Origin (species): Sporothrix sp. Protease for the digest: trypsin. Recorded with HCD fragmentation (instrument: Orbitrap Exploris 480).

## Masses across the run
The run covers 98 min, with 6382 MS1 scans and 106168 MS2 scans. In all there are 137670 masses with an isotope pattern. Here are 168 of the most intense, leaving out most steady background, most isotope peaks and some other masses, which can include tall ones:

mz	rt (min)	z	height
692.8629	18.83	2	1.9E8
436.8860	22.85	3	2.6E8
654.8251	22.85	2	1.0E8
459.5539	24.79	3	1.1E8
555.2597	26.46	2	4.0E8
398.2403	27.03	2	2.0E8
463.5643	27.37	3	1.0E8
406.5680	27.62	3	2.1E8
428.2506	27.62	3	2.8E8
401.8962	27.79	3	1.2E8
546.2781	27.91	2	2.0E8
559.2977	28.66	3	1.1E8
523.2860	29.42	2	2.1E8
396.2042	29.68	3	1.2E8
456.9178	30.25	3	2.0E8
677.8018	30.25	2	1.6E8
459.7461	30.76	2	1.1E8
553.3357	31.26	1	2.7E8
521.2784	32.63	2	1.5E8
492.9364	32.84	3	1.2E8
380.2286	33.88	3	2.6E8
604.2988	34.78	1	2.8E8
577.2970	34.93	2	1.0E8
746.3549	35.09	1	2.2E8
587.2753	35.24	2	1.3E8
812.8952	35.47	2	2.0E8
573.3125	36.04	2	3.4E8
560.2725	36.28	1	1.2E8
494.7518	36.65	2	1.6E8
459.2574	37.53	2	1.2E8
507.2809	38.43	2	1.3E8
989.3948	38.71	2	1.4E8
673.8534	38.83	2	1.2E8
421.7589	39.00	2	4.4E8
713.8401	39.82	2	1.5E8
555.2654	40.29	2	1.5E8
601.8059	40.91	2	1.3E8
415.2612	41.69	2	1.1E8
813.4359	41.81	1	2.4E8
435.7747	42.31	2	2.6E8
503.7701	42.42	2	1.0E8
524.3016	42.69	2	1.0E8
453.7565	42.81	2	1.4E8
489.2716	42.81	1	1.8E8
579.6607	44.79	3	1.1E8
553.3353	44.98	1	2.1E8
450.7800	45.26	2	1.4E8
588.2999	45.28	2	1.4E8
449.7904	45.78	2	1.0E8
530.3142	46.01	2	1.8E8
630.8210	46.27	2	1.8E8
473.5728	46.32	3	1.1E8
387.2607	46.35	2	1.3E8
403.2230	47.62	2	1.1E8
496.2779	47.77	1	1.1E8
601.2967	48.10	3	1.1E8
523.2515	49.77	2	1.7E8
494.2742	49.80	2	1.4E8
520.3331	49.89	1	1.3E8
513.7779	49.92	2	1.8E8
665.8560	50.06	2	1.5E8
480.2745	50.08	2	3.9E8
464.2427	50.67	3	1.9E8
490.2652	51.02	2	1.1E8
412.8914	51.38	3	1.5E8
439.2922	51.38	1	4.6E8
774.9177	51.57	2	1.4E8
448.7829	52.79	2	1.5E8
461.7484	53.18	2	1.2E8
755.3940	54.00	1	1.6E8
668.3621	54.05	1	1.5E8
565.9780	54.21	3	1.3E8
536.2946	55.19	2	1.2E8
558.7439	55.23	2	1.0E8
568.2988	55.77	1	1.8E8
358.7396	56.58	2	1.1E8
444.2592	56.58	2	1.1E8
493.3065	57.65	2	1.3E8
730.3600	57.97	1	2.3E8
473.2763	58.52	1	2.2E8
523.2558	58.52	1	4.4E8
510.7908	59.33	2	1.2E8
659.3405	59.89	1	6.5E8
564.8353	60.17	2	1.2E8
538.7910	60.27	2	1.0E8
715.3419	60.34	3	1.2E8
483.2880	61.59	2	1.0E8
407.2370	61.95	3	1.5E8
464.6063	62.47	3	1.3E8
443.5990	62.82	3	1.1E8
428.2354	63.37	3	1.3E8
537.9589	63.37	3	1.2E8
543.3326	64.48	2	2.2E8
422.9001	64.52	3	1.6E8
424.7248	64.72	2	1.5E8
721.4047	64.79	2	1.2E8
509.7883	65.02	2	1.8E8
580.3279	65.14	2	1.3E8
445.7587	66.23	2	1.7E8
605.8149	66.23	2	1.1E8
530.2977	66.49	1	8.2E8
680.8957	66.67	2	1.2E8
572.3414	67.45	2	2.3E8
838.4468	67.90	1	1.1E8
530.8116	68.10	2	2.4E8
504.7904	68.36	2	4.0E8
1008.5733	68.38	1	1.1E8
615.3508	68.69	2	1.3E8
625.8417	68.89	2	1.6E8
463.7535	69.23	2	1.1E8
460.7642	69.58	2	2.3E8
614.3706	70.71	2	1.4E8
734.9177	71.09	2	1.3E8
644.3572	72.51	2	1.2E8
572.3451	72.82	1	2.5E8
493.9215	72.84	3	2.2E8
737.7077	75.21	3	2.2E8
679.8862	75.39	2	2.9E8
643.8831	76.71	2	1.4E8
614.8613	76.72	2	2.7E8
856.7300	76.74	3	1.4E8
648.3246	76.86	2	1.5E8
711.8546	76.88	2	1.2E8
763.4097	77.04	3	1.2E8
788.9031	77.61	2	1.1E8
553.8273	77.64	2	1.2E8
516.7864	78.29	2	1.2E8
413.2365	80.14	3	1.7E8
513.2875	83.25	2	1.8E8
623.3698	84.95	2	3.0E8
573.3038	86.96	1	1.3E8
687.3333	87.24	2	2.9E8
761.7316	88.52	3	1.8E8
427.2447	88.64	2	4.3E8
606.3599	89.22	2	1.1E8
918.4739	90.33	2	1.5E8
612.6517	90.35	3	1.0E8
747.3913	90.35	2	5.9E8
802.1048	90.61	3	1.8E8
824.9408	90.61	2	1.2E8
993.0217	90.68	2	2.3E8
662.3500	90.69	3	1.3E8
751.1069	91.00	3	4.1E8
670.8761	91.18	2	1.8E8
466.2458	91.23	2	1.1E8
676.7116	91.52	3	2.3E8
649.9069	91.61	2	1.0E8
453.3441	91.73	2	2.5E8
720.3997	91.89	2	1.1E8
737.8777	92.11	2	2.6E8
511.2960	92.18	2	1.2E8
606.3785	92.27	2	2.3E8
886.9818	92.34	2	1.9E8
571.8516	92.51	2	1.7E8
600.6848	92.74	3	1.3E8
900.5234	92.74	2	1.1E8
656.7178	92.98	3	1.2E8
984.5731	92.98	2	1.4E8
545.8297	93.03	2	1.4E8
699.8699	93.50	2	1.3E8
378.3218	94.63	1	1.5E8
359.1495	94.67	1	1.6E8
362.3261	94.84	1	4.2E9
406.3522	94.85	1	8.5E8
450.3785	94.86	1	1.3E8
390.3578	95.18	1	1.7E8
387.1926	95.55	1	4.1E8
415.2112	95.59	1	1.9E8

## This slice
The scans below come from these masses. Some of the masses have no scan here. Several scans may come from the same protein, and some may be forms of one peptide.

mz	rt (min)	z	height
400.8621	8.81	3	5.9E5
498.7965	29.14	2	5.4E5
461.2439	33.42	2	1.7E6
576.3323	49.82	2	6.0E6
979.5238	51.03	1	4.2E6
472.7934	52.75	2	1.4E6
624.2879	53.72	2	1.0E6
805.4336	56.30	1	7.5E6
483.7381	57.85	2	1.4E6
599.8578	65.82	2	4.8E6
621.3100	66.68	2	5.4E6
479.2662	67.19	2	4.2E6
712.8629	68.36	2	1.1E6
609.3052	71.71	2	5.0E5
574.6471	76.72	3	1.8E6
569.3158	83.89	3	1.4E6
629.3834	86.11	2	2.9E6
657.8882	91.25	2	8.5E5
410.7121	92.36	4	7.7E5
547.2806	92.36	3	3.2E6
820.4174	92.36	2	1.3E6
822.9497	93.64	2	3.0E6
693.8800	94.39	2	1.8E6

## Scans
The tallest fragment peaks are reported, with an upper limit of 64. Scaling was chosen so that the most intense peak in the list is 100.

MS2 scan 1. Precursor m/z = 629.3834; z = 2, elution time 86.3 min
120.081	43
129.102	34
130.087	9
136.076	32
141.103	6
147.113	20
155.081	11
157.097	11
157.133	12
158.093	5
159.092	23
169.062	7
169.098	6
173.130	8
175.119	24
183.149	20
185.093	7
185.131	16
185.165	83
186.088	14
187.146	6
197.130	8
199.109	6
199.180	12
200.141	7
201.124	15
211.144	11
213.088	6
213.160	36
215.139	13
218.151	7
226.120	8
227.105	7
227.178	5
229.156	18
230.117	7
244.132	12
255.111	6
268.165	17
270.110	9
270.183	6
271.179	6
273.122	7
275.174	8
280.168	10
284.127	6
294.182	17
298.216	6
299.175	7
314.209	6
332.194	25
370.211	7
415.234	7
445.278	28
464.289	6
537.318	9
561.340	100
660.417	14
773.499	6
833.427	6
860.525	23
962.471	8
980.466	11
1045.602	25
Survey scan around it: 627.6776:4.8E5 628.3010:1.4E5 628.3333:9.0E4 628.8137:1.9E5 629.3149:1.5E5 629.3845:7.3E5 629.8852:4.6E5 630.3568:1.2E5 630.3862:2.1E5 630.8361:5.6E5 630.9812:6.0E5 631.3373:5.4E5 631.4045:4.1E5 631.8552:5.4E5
First choice: IVGQSLVPGIFK (almost certain)
From: Clustered mitochondria protein homolog (CLU1, A0ABP0AQP9, Sporothrix eucalyptigena)
Ions assigned: y1 = 147.113, y2 = 294.182, y4 = 464.289, y5 = 561.340, y6 = 660.417, y7 = 773.499, y8 = 860.525, y10 = 1045.602, b2 = 213.160, b3 = 270.183, y1-H2O = 129.102, y1-NH3 = 130.087, a2 = 185.165, int. PG = 155.081, int. VG = 157.097, int. GQ-CO = 158.093, int. SL-CO = 173.130, int. GQ = 186.088, int. VP = 197.130, int. SL = 201.124, int. GQS-H2O = 255.111, int. PGI = 268.165, int. GQS = 273.122, int. PGIF = 415.234, imm. F = 120.081

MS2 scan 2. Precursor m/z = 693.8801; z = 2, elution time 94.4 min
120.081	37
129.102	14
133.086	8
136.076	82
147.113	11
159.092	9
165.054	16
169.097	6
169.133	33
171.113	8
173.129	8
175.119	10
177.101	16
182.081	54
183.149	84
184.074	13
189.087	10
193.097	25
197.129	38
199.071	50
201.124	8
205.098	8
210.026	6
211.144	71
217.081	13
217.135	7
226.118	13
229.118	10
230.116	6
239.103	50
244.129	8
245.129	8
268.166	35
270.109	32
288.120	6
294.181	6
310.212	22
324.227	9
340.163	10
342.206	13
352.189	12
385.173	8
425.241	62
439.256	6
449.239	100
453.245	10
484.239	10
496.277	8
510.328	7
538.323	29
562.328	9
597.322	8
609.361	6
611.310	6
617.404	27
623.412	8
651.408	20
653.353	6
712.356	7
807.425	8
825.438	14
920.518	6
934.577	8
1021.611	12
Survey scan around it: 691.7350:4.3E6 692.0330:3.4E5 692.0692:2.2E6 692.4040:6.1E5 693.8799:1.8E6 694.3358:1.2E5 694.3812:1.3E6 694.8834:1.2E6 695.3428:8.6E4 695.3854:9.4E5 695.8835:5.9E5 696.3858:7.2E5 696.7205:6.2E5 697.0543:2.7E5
First choice: DTAPVIDLLPLGY (almost certain)
From: 60S ribosomal protein L28 (RPL28, A0ABP0B2Z8, Sporothrix eucalyptigena)
Ions assigned: y1 = 182.081, y2 = 239.103, y3 = 352.189, y4 = 449.239, y5 = 562.328, b2 = 217.081, b3 = 288.120, b4 = 385.173, b5 = 484.239, b6 = 597.322, b7 = 712.356, b8 = 825.438, b2-H2O = 199.071, b3-H2O = 270.109, b8-H2O = 807.425, b9-H2O = 920.518, a2 = 189.087, int. APV = 268.166, int. PVI = 310.212, int. LLP = 324.227, int. IDL = 342.206, int. PVID = 425.241, int. DLLP = 439.256, int. PVIDL = 538.323, int. PVIDLL = 651.408, imm. Y = 136.076

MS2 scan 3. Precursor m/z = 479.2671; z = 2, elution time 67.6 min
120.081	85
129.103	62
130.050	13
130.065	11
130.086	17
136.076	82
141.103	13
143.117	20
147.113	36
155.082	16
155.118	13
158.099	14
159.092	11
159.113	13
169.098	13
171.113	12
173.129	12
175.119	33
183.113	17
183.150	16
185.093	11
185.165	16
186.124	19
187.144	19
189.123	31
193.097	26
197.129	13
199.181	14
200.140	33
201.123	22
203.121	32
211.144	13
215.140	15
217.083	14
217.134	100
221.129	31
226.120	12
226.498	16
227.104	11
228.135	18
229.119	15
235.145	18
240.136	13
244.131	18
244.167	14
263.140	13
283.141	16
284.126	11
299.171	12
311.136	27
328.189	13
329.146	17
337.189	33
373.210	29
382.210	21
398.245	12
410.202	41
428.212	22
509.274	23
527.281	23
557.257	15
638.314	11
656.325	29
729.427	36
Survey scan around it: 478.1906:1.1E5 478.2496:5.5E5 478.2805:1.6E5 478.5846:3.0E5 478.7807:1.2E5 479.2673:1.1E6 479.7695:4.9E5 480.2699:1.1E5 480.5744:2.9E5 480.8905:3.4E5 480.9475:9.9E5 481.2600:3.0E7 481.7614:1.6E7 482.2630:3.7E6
First choice: EAGAVVELVA (almost certain)
From: 60S ribosomal protein L28 (RPL28, A0ABP0B2Z8, Sporothrix eucalyptigena)
Ions assigned: y2 = 189.123, b4 = 329.146, b5 = 428.212, b6 = 527.281, b7 = 656.325, y2-H2O = 171.113, b4-H2O = 311.136, b5-H2O = 410.202, b6-H2O = 509.274, b7-H2O = 638.314

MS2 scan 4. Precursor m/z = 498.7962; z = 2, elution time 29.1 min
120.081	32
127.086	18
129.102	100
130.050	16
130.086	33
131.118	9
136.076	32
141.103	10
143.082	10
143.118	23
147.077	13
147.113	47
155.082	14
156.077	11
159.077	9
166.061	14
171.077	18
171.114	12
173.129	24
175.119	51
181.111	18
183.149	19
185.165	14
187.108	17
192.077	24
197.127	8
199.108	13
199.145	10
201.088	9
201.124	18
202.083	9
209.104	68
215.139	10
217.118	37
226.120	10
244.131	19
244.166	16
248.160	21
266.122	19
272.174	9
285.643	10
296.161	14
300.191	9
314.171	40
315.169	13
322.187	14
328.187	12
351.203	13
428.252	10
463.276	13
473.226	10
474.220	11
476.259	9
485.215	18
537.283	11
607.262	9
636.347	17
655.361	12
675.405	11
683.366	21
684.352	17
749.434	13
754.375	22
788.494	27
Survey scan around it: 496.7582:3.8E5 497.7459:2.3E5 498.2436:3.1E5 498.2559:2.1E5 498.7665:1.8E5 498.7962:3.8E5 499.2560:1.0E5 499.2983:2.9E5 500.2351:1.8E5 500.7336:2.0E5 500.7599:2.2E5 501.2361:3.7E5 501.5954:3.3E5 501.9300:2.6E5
First choice: AHLTNVLTK (almost certain)
From: arginine--tRNA ligase (SYR1, A0ABP0CPK1, Sporothrix eucalyptigena)
Ions assigned: y1 = 147.113, y2 = 248.160, y6 = 675.405, y7 = 788.494, y8++ = 463.276, b2 = 209.104, b3 = 322.187, b5 = 537.283, b6 = 636.347, b7 = 749.434, y1-H2O = 129.102, y1-NH3 = 130.086, a2 = 181.111, int. TNV = 315.169, int. LTNV = 428.252

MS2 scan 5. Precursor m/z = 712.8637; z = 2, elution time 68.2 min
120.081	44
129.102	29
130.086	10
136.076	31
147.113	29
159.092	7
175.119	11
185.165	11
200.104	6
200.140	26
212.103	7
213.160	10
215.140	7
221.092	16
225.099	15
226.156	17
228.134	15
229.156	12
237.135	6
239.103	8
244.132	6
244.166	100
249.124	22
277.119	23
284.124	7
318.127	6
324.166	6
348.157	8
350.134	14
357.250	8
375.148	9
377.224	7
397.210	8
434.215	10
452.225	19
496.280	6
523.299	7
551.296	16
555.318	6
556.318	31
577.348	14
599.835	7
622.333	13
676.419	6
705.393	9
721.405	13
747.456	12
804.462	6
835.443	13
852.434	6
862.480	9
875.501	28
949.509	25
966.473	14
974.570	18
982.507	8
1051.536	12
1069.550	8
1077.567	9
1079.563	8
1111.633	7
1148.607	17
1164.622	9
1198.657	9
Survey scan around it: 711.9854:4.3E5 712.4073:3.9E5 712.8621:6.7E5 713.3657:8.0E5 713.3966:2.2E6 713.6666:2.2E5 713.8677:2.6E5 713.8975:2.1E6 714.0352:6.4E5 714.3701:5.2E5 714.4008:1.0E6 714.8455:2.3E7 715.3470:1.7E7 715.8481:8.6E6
First choice: FEAQSDAVGVVFR (almost certain)
From: Proteasome regulatory particle base subunit rpn10 (RPN10, A0ABP0BA05, Sporothrix eucalyptigena)
Ions assigned: y1 = 175.119, y5 = 577.348, y6 = 676.419, y7 = 747.456, y8 = 862.480, y9 = 949.509, y10 = 1077.567, y11 = 1148.607, b2 = 277.119, b3 = 348.157, a2 = 249.124, int. AVG = 228.134, imm. F = 120.081

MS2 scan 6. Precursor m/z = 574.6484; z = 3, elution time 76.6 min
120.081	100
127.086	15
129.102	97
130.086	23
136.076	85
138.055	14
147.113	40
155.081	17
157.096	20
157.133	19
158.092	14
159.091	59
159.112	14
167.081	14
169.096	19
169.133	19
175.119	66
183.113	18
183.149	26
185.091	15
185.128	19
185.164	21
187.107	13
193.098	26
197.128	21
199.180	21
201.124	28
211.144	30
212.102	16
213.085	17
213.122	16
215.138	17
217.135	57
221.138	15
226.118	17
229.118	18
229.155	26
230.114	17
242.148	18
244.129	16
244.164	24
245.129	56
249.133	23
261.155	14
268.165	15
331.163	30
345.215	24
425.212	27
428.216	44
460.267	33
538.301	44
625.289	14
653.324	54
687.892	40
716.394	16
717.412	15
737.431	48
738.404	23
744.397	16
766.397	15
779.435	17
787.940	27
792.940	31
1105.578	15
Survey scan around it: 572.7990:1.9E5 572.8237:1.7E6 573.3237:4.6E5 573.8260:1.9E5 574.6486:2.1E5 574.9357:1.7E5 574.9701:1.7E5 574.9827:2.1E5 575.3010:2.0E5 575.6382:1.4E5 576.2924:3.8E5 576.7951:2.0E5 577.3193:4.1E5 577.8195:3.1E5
First choice: M[+15.9949]TVLRPELIDIYSR (almost certain)
From: Clustered mitochondria protein homolog (CLU1, A0ABP0AQP9, Sporothrix eucalyptigena)
Ions assigned: y1 = 175.119, y3 = 425.212, y4 = 538.301, y5 = 653.324, y6 = 766.397, y9 = 1105.578, y11++ = 687.892, y12++ = 737.431, y13++ = 787.940, y1-NH3 = 158.092, y13-NH3++ = 779.435, b2-CH4SO = 185.091, imm. Y = 136.076

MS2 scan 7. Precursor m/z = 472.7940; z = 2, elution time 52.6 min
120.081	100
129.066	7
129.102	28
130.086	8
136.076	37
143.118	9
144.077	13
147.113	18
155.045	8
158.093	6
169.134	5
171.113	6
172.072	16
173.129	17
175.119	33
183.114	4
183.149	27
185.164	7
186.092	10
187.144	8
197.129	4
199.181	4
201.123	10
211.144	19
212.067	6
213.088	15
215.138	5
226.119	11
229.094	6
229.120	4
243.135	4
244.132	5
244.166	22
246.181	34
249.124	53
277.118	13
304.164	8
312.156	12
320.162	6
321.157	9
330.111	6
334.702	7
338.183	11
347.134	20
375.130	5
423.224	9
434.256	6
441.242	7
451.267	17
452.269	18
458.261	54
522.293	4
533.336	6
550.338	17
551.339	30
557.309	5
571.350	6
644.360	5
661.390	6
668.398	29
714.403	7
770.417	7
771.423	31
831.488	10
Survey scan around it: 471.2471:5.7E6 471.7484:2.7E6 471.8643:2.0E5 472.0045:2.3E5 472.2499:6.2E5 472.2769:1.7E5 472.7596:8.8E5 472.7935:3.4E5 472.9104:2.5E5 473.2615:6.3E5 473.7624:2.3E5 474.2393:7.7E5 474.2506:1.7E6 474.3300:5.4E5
First choice: LGIQVLSSK (highly likely)
From: Clustered mitochondria protein homolog (CLU1, A0ABP0AQP9, Sporothrix eucalyptigena)
Ions assigned: y1 = 147.113, y4 = 434.256, y5 = 533.336, y6 = 661.390, y8 = 831.488, b2 = 171.113, y1-H2O = 129.102, y1-NH3 = 130.086, y6-NH3 = 644.360, a2 = 143.118

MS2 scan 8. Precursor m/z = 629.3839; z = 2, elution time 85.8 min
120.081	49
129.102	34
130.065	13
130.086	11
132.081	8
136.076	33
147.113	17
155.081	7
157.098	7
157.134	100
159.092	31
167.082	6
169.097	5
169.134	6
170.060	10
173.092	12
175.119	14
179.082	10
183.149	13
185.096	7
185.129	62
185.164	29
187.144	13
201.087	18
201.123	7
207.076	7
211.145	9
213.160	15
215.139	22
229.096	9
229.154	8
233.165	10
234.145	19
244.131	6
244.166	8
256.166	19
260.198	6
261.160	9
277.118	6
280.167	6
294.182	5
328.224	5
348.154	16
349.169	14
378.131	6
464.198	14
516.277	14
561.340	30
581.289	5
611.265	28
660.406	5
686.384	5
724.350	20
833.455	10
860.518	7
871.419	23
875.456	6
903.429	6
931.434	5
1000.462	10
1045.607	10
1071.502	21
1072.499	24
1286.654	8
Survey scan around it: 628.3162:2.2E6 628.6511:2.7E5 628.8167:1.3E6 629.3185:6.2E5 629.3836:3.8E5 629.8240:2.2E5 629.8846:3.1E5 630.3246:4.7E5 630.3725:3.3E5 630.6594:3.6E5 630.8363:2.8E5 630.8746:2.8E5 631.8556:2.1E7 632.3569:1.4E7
The same precursor as scan 1. The peaks in common include that scan's b2, y1, y2, y5, y6, y8 and y10.
First choice: IVGQSLVPGIFK (almost certain)
From: Clustered mitochondria protein homolog (CLU1, A0ABP0AQP9, Sporothrix eucalyptigena)
Ions assigned: y1 = 147.113, y2 = 294.182, y5 = 561.340, y6 = 660.406, y8 = 860.518, y10 = 1045.607, b2 = 213.160, y1-H2O = 129.102, y1-NH3 = 130.086, a2 = 185.164, imm. F = 120.081
Likely interfering peptide: ALAEFLFDDSK [z=2] - b2 = 185.129, y2 = 234.145, b3 = 256.166, y3 = 349.169, y4 = 464.198, y5 = 611.265, y6 = 724.350, y7 = 871.419, y8 = 1000.462, y9 = 1071.502

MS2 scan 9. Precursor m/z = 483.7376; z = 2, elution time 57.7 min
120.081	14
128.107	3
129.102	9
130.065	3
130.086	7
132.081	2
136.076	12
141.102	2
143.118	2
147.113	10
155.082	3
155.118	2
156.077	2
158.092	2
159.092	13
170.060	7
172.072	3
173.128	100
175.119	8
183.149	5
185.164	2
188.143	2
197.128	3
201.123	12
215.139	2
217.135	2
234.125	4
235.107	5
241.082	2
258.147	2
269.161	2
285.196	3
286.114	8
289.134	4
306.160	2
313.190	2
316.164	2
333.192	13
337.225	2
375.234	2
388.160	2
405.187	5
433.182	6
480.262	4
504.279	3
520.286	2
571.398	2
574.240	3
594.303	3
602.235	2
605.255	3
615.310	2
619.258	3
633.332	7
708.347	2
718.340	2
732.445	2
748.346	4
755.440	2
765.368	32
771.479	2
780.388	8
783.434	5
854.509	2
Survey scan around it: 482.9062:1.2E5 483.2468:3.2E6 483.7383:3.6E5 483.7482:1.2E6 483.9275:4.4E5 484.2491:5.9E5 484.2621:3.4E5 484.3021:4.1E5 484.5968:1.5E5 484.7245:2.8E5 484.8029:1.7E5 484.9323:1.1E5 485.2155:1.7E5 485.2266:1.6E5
First choice: WFEESLR (almost certain)
From: Clustered mitochondria protein homolog (CLU1, A0ABP0AQP9, Sporothrix eucalyptigena)
Ions assigned: y1 = 175.119, y3 = 375.234, y4 = 504.279, y6 = 780.388, y1-NH3 = 158.092, y5-H2O = 615.310, a2 = 306.160, imm. F = 120.081, imm. W = 159.092

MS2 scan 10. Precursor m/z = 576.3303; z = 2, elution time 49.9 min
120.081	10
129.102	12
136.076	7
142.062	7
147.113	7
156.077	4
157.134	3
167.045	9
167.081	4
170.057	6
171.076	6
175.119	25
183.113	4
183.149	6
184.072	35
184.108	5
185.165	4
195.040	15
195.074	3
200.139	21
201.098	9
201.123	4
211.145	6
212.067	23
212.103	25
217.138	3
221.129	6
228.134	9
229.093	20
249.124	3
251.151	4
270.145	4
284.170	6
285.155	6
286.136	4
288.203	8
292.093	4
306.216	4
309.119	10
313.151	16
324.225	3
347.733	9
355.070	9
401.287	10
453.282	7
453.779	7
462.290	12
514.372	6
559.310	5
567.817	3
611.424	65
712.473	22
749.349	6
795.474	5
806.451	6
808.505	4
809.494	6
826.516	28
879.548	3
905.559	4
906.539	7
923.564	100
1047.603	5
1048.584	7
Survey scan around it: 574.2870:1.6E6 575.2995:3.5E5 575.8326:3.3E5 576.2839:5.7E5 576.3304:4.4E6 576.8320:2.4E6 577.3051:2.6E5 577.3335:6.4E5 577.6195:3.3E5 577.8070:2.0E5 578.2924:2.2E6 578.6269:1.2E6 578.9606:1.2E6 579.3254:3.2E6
First choice: NNPNTPILIR (about even) / NNPNTPILLR (about even)
From: Ribosomal protein/NADH dehydrogenase domain-containing protein (SEUCBS140593_010135, A0ABP0D064, Sporothrix eucalyptigena)
Ions assigned for the leading candidate: y1 = 175.119, y2 = 288.203, y3 = 401.287, y4 = 514.372, y5 = 611.424, y5++ = 306.216, y6 = 712.473, y7 = 826.516, y8 = 923.564, y8++ = 462.290, b2 = 229.093, y6-H2O++ = 347.733, y7-H2O = 808.505, y7-NH3 = 809.494, y8-H2O = 905.559, y8-NH3 = 906.539, y8-H2O++ = 453.282, y8-NH3++ = 453.779, b2-NH3 = 212.067, b3-NH3 = 309.119, a2 = 201.098, p-NH3++ = 567.817, int. PI-CO = 183.149, int. NP-CO = 184.108, int. PI = 211.145, int. NP = 212.103, int. PNT = 313.151

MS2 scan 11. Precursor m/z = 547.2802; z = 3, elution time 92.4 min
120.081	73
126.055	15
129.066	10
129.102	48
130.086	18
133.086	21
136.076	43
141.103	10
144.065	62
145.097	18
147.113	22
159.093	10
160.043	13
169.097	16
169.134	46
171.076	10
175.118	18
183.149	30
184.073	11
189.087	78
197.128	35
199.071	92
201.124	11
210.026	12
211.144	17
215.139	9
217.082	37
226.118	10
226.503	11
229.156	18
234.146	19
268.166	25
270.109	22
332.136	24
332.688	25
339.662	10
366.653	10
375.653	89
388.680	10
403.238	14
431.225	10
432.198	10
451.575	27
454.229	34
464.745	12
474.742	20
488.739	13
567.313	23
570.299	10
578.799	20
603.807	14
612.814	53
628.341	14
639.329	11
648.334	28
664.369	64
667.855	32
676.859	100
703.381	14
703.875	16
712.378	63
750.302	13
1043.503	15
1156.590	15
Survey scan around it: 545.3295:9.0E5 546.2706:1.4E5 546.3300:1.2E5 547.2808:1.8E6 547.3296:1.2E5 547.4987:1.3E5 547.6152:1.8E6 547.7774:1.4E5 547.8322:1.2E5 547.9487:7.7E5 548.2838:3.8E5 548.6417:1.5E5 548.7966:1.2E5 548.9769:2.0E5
First choice: DTAPVIDLLPLGYSK with a calcium ion in place of two protons (+37.947 Da); the site is not settled (highly likely)
From: 60S ribosomal protein L28 (RPL28, A0ABP0B2Z8, Sporothrix eucalyptigena)
Ions assigned: y1 = 147.113, y2 = 234.146, y4 = 454.229, y5 = 567.313, y6 = 664.369, y6++ = 332.688, y9 = 1043.503, y10 = 1156.590, y10++ = 578.799, y11++ = 628.341, y12++ = 676.859, y12+++ = 451.575, y13++ = 712.378, b2 = 217.082, b7 = 750.302, y1-H2O = 129.102, y1-NH3 = 130.086, y12-H2O++ = 667.855, y13-H2O++ = 703.381, y13-NH3++ = 703.875, b2-H2O = 199.071, b3-H2O = 270.109, a2 = 189.087, int. AP-CO = 141.103, int. AP = 169.097, int. PV-CO = 169.134, int. LP-CO = 183.149, int. PV = 197.128, int. LP = 211.144, int. APV = 268.166, int. PLGY = 431.225, imm. Y = 136.076

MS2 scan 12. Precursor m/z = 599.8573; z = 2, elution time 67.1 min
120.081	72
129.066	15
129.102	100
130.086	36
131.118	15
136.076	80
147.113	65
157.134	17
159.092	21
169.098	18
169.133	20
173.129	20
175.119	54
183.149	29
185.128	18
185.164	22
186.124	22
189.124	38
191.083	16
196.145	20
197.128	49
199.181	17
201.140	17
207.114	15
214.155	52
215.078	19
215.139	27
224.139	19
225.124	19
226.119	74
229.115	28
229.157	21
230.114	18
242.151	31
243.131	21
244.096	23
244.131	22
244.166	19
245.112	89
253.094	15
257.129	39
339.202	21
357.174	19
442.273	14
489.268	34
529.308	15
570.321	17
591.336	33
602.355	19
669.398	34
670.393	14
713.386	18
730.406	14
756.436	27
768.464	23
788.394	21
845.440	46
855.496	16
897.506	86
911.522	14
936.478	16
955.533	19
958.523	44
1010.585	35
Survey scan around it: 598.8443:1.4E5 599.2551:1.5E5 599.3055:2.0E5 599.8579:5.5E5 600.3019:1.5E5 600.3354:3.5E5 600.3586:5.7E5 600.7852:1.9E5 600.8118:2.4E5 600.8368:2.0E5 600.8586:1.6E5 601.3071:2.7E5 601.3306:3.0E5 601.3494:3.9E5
Compared with scan 3, the neutral mass is about 241.18 Da heavier. Recurring here: that scan's y2. Moved by the same mass: that scan's b4 to 570.321 (b6 here), b5 to 669.398 (b7 here), b6 to 768.464 (b8 here), b7 to 897.506 (b9 here).
First choice: LKEAGAVVELVA (highly likely)
From: 60S ribosomal protein L28 (RPL28, A0ABP0B2Z8, Sporothrix eucalyptigena)
Ions assigned: y2 = 189.124, b4 = 442.273, b6 = 570.321, b7 = 669.398, b8 = 768.464, b9 = 897.506, b10 = 1010.585, p-NH3++ = 591.336

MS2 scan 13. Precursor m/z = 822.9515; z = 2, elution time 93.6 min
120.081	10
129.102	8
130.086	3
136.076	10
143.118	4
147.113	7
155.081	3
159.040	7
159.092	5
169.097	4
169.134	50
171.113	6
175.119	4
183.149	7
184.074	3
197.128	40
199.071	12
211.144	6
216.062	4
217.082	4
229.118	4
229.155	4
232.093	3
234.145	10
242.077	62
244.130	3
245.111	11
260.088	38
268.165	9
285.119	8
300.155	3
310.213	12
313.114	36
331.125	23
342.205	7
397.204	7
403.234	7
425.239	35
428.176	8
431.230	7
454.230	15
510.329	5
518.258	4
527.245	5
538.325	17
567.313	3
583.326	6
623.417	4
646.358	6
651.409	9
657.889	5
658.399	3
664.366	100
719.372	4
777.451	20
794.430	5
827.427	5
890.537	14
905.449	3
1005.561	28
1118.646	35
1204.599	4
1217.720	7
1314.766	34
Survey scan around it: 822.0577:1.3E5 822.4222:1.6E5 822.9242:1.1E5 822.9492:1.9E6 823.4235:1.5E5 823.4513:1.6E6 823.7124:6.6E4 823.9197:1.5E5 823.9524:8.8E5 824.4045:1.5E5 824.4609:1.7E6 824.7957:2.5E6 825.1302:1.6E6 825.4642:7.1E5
Relative to scan 11, this peptide measures about 5.07 Da heavier. Shared peaks include that scan's y1, y2, y4, y5 and y6.
First choice: [+43.0058]-DTAPVIDLLPLGYSK (highly likely)
From: 60S ribosomal protein L28 (RPL28, A0ABP0B2Z8, Sporothrix eucalyptigena)
Ions assigned: y1 = 147.113, y2 = 234.145, y3 = 397.204, y4 = 454.230, y5 = 567.313, y6 = 664.366, y7 = 777.451, y8 = 890.537, y9 = 1005.561, y10 = 1118.646, y11 = 1217.720, y12 = 1314.766, y12++ = 657.889, b1 = 159.040, b2 = 260.088, b3 = 331.125, b4 = 428.176, b5 = 527.245, y1-H2O = 129.102, y1-NH3 = 130.086, y6-H2O = 646.358, b2-H2O = 242.077, b3-H2O = 313.114, a2 = 232.093, int. LG-CO = 143.118, int. AP = 169.097, int. PV-CO = 169.134, int. LG = 171.113, int. LP-CO = 183.149, int. PV = 197.128, int. LP = 211.144, int. ID = 229.118, int. APV = 268.165, int. PVI = 310.213, int. IDL = 342.205, int. PVID = 425.239, int. PLGY = 431.230, int. PLGYS = 518.258, int. PVIDL = 538.325, int. PVIDLL = 651.409, imm. Y = 136.076

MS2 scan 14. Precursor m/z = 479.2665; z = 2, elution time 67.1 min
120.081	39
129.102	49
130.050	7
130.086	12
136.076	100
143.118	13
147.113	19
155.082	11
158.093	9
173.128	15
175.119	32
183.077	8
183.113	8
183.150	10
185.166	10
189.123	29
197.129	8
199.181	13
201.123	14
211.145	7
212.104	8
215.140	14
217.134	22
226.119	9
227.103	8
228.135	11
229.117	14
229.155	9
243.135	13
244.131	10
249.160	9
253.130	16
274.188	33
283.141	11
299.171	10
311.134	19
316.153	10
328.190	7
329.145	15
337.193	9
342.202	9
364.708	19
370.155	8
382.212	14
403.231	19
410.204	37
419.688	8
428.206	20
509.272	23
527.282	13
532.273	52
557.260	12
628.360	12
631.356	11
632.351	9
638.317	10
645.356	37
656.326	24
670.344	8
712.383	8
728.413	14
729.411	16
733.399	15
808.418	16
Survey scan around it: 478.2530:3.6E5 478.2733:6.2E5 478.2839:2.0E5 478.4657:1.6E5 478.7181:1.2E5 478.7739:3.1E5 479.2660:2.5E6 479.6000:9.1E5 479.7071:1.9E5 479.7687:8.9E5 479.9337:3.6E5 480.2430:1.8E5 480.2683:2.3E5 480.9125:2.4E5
The same precursor as scan 3. Recurring here: scan 3's b4, b6, b7 and y2.
First choice: EAGAVVELVA (almost certain)
From: 60S ribosomal protein L28 (RPL28, A0ABP0B2Z8, Sporothrix eucalyptigena)
Ions assigned: y2 = 189.123, b4 = 329.145, b6 = 527.282, b7 = 656.326, b2-H2O = 183.077, b4-H2O = 311.134, b5-H2O = 410.204, b6-H2O = 509.272, b7-H2O = 638.317

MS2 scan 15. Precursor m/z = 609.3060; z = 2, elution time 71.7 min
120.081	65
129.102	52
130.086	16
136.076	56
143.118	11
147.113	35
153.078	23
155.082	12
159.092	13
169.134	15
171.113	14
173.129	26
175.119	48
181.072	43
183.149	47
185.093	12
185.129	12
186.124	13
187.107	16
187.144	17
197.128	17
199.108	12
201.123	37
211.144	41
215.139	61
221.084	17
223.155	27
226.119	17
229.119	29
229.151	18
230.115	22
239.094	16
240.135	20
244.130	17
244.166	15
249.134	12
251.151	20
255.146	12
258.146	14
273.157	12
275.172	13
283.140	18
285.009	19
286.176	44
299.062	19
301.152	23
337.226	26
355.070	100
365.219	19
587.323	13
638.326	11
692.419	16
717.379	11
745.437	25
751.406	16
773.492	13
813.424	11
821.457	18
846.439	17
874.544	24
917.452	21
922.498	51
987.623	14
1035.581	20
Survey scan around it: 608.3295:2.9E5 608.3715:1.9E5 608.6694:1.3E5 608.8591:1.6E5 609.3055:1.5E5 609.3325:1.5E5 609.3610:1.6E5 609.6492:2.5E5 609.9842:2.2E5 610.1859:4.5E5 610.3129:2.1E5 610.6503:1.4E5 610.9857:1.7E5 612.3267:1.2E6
First choice: [+43.0058]-GSLAEEALEAGK (less likely)
From: Clustered mitochondria protein homolog (CLU1, A0ABP0AQP9, Sporothrix eucalyptigena), if the peptide is right
Ions assigned: y1 = 147.113, y3 = 275.172, y7 = 717.379, y9 = 917.452, b3 = 301.152, y1-H2O = 129.102, y1-NH3 = 130.086, y2-H2O = 186.124, y2-NH3 = 187.107, y3-NH3 = 258.146, b3-H2O = 283.140, a3 = 273.157

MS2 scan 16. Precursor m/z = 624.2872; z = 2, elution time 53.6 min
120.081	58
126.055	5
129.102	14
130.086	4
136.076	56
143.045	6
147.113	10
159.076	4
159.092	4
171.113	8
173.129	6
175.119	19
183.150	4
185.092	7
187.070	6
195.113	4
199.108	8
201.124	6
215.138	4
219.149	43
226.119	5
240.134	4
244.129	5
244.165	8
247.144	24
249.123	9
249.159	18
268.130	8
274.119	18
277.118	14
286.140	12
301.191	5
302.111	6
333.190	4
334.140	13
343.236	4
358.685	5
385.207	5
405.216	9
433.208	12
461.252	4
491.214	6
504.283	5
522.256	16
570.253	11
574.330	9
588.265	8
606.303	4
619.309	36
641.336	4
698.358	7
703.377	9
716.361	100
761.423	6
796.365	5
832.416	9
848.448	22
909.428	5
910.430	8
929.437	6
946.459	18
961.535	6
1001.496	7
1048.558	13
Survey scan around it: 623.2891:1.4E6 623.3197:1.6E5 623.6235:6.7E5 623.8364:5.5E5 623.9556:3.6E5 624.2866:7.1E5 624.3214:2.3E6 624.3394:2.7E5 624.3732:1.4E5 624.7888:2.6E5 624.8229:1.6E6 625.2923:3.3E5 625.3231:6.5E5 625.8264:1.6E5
First choice: DWNEELQSAR (highly likely)
From: Clustered mitochondria protein homolog (CLU1, A0ABP0AQP9, Sporothrix eucalyptigena)
Ions assigned: y1 = 175.119, y3 = 333.190, y4 = 461.252, y5 = 574.330, y6 = 703.377, y7 = 832.416, y8 = 946.459, b2 = 302.111, y8-NH3 = 929.437, a2 = 274.119, imm. W = 159.092
Likely interfering peptide: VFEGVPPPYDK [z=2] - y1 = 147.113, b2 = 247.144, b4 = 433.208, y4 = 522.256, y5 = 619.309, y6 = 716.361, y9 = 1001.496

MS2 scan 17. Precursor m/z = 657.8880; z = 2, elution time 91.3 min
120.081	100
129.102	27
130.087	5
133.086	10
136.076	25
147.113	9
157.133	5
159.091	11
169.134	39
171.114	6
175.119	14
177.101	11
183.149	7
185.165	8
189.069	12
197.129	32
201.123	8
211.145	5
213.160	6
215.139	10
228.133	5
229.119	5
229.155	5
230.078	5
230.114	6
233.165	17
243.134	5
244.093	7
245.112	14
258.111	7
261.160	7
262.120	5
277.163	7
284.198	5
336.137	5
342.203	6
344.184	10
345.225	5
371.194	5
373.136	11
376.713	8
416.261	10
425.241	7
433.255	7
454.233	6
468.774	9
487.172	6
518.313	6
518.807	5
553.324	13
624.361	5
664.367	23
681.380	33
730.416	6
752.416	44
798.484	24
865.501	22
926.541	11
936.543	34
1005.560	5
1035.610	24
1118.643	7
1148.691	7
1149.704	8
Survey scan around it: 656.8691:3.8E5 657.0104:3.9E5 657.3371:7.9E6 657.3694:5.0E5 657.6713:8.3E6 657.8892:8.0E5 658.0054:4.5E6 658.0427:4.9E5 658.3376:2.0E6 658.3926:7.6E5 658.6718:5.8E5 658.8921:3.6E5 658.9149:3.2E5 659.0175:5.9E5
Relative to scan 11, this peptide measures about 325.06 Da lighter. Recurring here: that scan's y1, y4 and y6. Moved by the same mass: scan 11's b7 to 425.241 (b4 here).
First choice: PVIDLLPLGYSK (highly likely)
From: 60S ribosomal protein L28 (RPL28, A0ABP0B2Z8, Sporothrix eucalyptigena)
Ions assigned: y1 = 147.113, y4 = 454.233, y6 = 664.367, y9 = 1005.560, y10 = 1118.643, b2 = 197.129, b4 = 425.241, y1-H2O = 129.102, y1-NH3 = 130.087, a2 = 169.134, imm. Y = 136.076

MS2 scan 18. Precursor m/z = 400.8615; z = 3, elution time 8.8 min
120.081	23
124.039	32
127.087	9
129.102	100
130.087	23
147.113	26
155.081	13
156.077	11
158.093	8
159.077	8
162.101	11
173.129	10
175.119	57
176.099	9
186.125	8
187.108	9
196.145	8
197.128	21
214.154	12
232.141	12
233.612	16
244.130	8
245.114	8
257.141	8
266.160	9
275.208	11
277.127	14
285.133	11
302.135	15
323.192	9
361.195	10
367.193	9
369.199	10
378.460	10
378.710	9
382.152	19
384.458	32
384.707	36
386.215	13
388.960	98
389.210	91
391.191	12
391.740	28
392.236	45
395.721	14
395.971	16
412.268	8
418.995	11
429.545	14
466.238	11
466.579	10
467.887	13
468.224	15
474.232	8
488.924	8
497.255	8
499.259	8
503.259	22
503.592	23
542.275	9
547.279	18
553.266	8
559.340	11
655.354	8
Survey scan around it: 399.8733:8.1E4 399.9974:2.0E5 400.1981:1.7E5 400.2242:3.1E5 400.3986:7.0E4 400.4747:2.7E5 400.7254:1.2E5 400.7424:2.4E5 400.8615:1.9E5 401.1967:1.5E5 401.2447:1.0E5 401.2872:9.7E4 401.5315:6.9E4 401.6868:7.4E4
First choice: RGHDSTGVTDR (highly likely)
From: Peroxisomal ATPase PEX1 (PEX1, A0ABP0C9D1, Sporothrix eucalyptigena)
Ions assigned: y1 = 175.119, y3 = 391.191, y5 = 547.279, b3++ = 176.099, b4++ = 233.612, b5++ = 277.127, y1-NH3 = 158.093, a3 = 323.192

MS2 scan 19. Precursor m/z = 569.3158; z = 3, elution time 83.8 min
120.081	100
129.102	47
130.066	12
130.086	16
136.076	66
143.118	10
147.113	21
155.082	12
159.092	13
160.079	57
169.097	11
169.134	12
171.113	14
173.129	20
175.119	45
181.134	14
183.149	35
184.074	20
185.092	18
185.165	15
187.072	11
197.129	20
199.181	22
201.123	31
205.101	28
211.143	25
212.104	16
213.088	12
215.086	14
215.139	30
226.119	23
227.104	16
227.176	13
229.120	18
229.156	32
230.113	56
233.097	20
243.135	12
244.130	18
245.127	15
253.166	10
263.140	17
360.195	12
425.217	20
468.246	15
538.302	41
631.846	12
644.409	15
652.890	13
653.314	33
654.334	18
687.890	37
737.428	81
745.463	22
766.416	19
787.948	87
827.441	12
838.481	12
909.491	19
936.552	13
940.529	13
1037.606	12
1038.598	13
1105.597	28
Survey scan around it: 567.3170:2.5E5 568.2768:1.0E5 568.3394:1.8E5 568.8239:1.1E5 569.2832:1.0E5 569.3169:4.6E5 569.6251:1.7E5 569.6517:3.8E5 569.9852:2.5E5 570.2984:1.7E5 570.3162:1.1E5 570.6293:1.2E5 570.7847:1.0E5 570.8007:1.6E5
Against scan 6, this peptide measures about 16.00 Da lighter. Shared peaks include that scan's y1, y3, y4, y5, y9, y11++, y12++ and y13++.
First choice: MTVLRPELIDIYSR (almost certain)
From: Clustered mitochondria protein homolog (CLU1, A0ABP0AQP9, Sporothrix eucalyptigena)
Ions assigned: y1 = 175.119, y3 = 425.217, y4 = 538.302, y5 = 653.314, y6 = 766.416, y9 = 1105.597, y11++ = 687.890, y12++ = 737.428, y13++ = 787.948, b2 = 233.097, b7 = 827.441, b8 = 940.529, y2-NH3 = 245.127, b2-H2O = 215.086, a2 = 205.101, imm. Y = 136.076

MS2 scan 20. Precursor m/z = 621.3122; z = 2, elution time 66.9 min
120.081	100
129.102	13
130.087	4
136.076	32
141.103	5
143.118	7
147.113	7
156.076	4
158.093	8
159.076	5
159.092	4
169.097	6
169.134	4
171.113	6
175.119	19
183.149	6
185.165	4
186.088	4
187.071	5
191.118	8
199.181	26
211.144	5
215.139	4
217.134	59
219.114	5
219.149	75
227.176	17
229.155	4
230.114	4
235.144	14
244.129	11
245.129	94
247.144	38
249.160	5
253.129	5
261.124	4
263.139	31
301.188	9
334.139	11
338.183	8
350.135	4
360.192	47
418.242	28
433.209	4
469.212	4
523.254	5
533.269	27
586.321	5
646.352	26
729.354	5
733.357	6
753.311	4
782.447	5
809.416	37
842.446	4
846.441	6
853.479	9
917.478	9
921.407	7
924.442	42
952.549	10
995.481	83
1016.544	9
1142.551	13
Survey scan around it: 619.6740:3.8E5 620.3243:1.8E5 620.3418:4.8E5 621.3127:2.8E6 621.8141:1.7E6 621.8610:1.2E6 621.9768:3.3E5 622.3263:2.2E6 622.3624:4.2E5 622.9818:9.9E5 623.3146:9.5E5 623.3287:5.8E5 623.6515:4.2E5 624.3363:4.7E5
First choice: VFADYIDAATR (almost certain)
From: Clustered mitochondria protein homolog (CLU1, A0ABP0AQP9, Sporothrix eucalyptigena)
Ions assigned: y1 = 175.119, y4 = 418.242, y5 = 533.269, y6 = 646.352, y7 = 809.416, y8 = 924.442, y9 = 995.481, y10 = 1142.551, b2 = 247.144, b4 = 433.209, y1-NH3 = 158.093, a2 = 219.149, int. AD-CO = 159.076, int. AD = 187.071, int. FA-CO = 191.118, int. FA = 219.114, int. AAT = 244.129, int. FAD = 334.139, int. ADY = 350.135, imm. F = 120.081, imm. Y = 136.076
Likely interfering peptide: LIVALMSVDGPK [z=2] - y1 = 147.113, b2 = 227.176, y3 = 301.188, y7 = 733.357, y8 = 846.441, y9 = 917.478, y10 = 1016.544

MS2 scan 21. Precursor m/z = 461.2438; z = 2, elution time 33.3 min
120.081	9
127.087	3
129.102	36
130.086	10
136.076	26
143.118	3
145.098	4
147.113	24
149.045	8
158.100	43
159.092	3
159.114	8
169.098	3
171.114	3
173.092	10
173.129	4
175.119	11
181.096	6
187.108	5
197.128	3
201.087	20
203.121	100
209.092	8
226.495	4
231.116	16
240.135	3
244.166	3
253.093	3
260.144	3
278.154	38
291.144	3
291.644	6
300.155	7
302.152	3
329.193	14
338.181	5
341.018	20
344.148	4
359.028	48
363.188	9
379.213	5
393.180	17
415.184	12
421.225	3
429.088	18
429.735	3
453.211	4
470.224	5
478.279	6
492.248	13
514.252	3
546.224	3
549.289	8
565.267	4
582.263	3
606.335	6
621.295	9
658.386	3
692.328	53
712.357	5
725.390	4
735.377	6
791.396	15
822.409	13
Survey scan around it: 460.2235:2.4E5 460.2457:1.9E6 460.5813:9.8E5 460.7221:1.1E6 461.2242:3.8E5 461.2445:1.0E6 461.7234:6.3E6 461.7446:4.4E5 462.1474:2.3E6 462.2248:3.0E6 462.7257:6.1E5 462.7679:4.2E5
First choice: VSEQVFGR (highly likely)
From: Clustered mitochondria protein homolog (CLU1, A0ABP0AQP9, Sporothrix eucalyptigena)
Ions assigned: y1 = 175.119, y3 = 379.213, y4 = 478.279, y5 = 606.335, y6 = 735.377, y7 = 822.409, b2 = 187.108, b2-H2O = 169.098, a2 = 159.114, imm. F = 120.081

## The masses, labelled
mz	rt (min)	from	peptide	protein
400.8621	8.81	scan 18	RGHDSTGVTDR	PEX1
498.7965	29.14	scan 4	AHLTNVLTK	SYR1
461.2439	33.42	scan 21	VSEQVFGR	CLU1
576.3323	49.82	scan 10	NNPNTPILIR (I or L uncertain)	Ribosomal protein/NADH dehydrogenase domain-containing protein (A0ABP0D064)
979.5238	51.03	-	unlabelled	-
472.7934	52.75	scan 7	LGIQVLSSK	CLU1
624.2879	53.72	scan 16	DWNEELQSAR	CLU1
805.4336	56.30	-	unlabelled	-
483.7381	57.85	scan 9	WFEESLR	CLU1
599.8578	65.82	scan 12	LKEAGAVVELVA	RPL28
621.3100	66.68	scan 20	VFADYIDAATR	CLU1
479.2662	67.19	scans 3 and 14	EAGAVVELVA	RPL28
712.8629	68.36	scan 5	FEAQSDAVGVVFR	RPN10
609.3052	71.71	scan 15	[+43.0058]-GSLAEEALEAGK (only a guess)	CLU1, if the peptide is right
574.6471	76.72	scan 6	M[+15.9949]TVLRPELIDIYSR	CLU1
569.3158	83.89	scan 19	MTVLRPELIDIYSR	CLU1
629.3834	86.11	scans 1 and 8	IVGQSLVPGIFK	CLU1
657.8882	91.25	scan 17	PVIDLLPLGYSK	RPL28
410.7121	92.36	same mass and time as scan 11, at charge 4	DTAPVIDLLPLGYSK + a calcium ion in place of two protons (+37.947 Da) (site open)	RPL28
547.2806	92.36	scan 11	DTAPVIDLLPLGYSK with a calcium ion in place of two protons (+37.947 Da) (unlocalised)	RPL28
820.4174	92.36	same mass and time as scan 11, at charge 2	DTAPVIDLLPLGYSK with a calcium ion in place of two protons (+37.947 Da); the site is not settled	RPL28
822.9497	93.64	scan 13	[+43.0058]-DTAPVIDLLPLGYSK	RPL28
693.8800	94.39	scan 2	DTAPVIDLLPLGY	RPL28

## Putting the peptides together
- Scans 1, 6, 7, 8, 9, 16, 19, 20 and 21: 7 peptides of Clustered mitochondria protein homolog (CLU1, A0ABP0AQP9, Sporothrix eucalyptigena). These scans cover residues 347-356, 376-386, 473-484, 588-601, 876-884 and 1123-1137 of its 1306 residues. Scan 15 may belong here too.
- Scans 2, 3, 11, 12, 13, 14 and 17: 5 peptides of 60S ribosomal protein L28 (RPL28, A0ABP0B2Z8, Sporothrix eucalyptigena). These scans cover residues 97-111 and 138-149 of its 149 residues.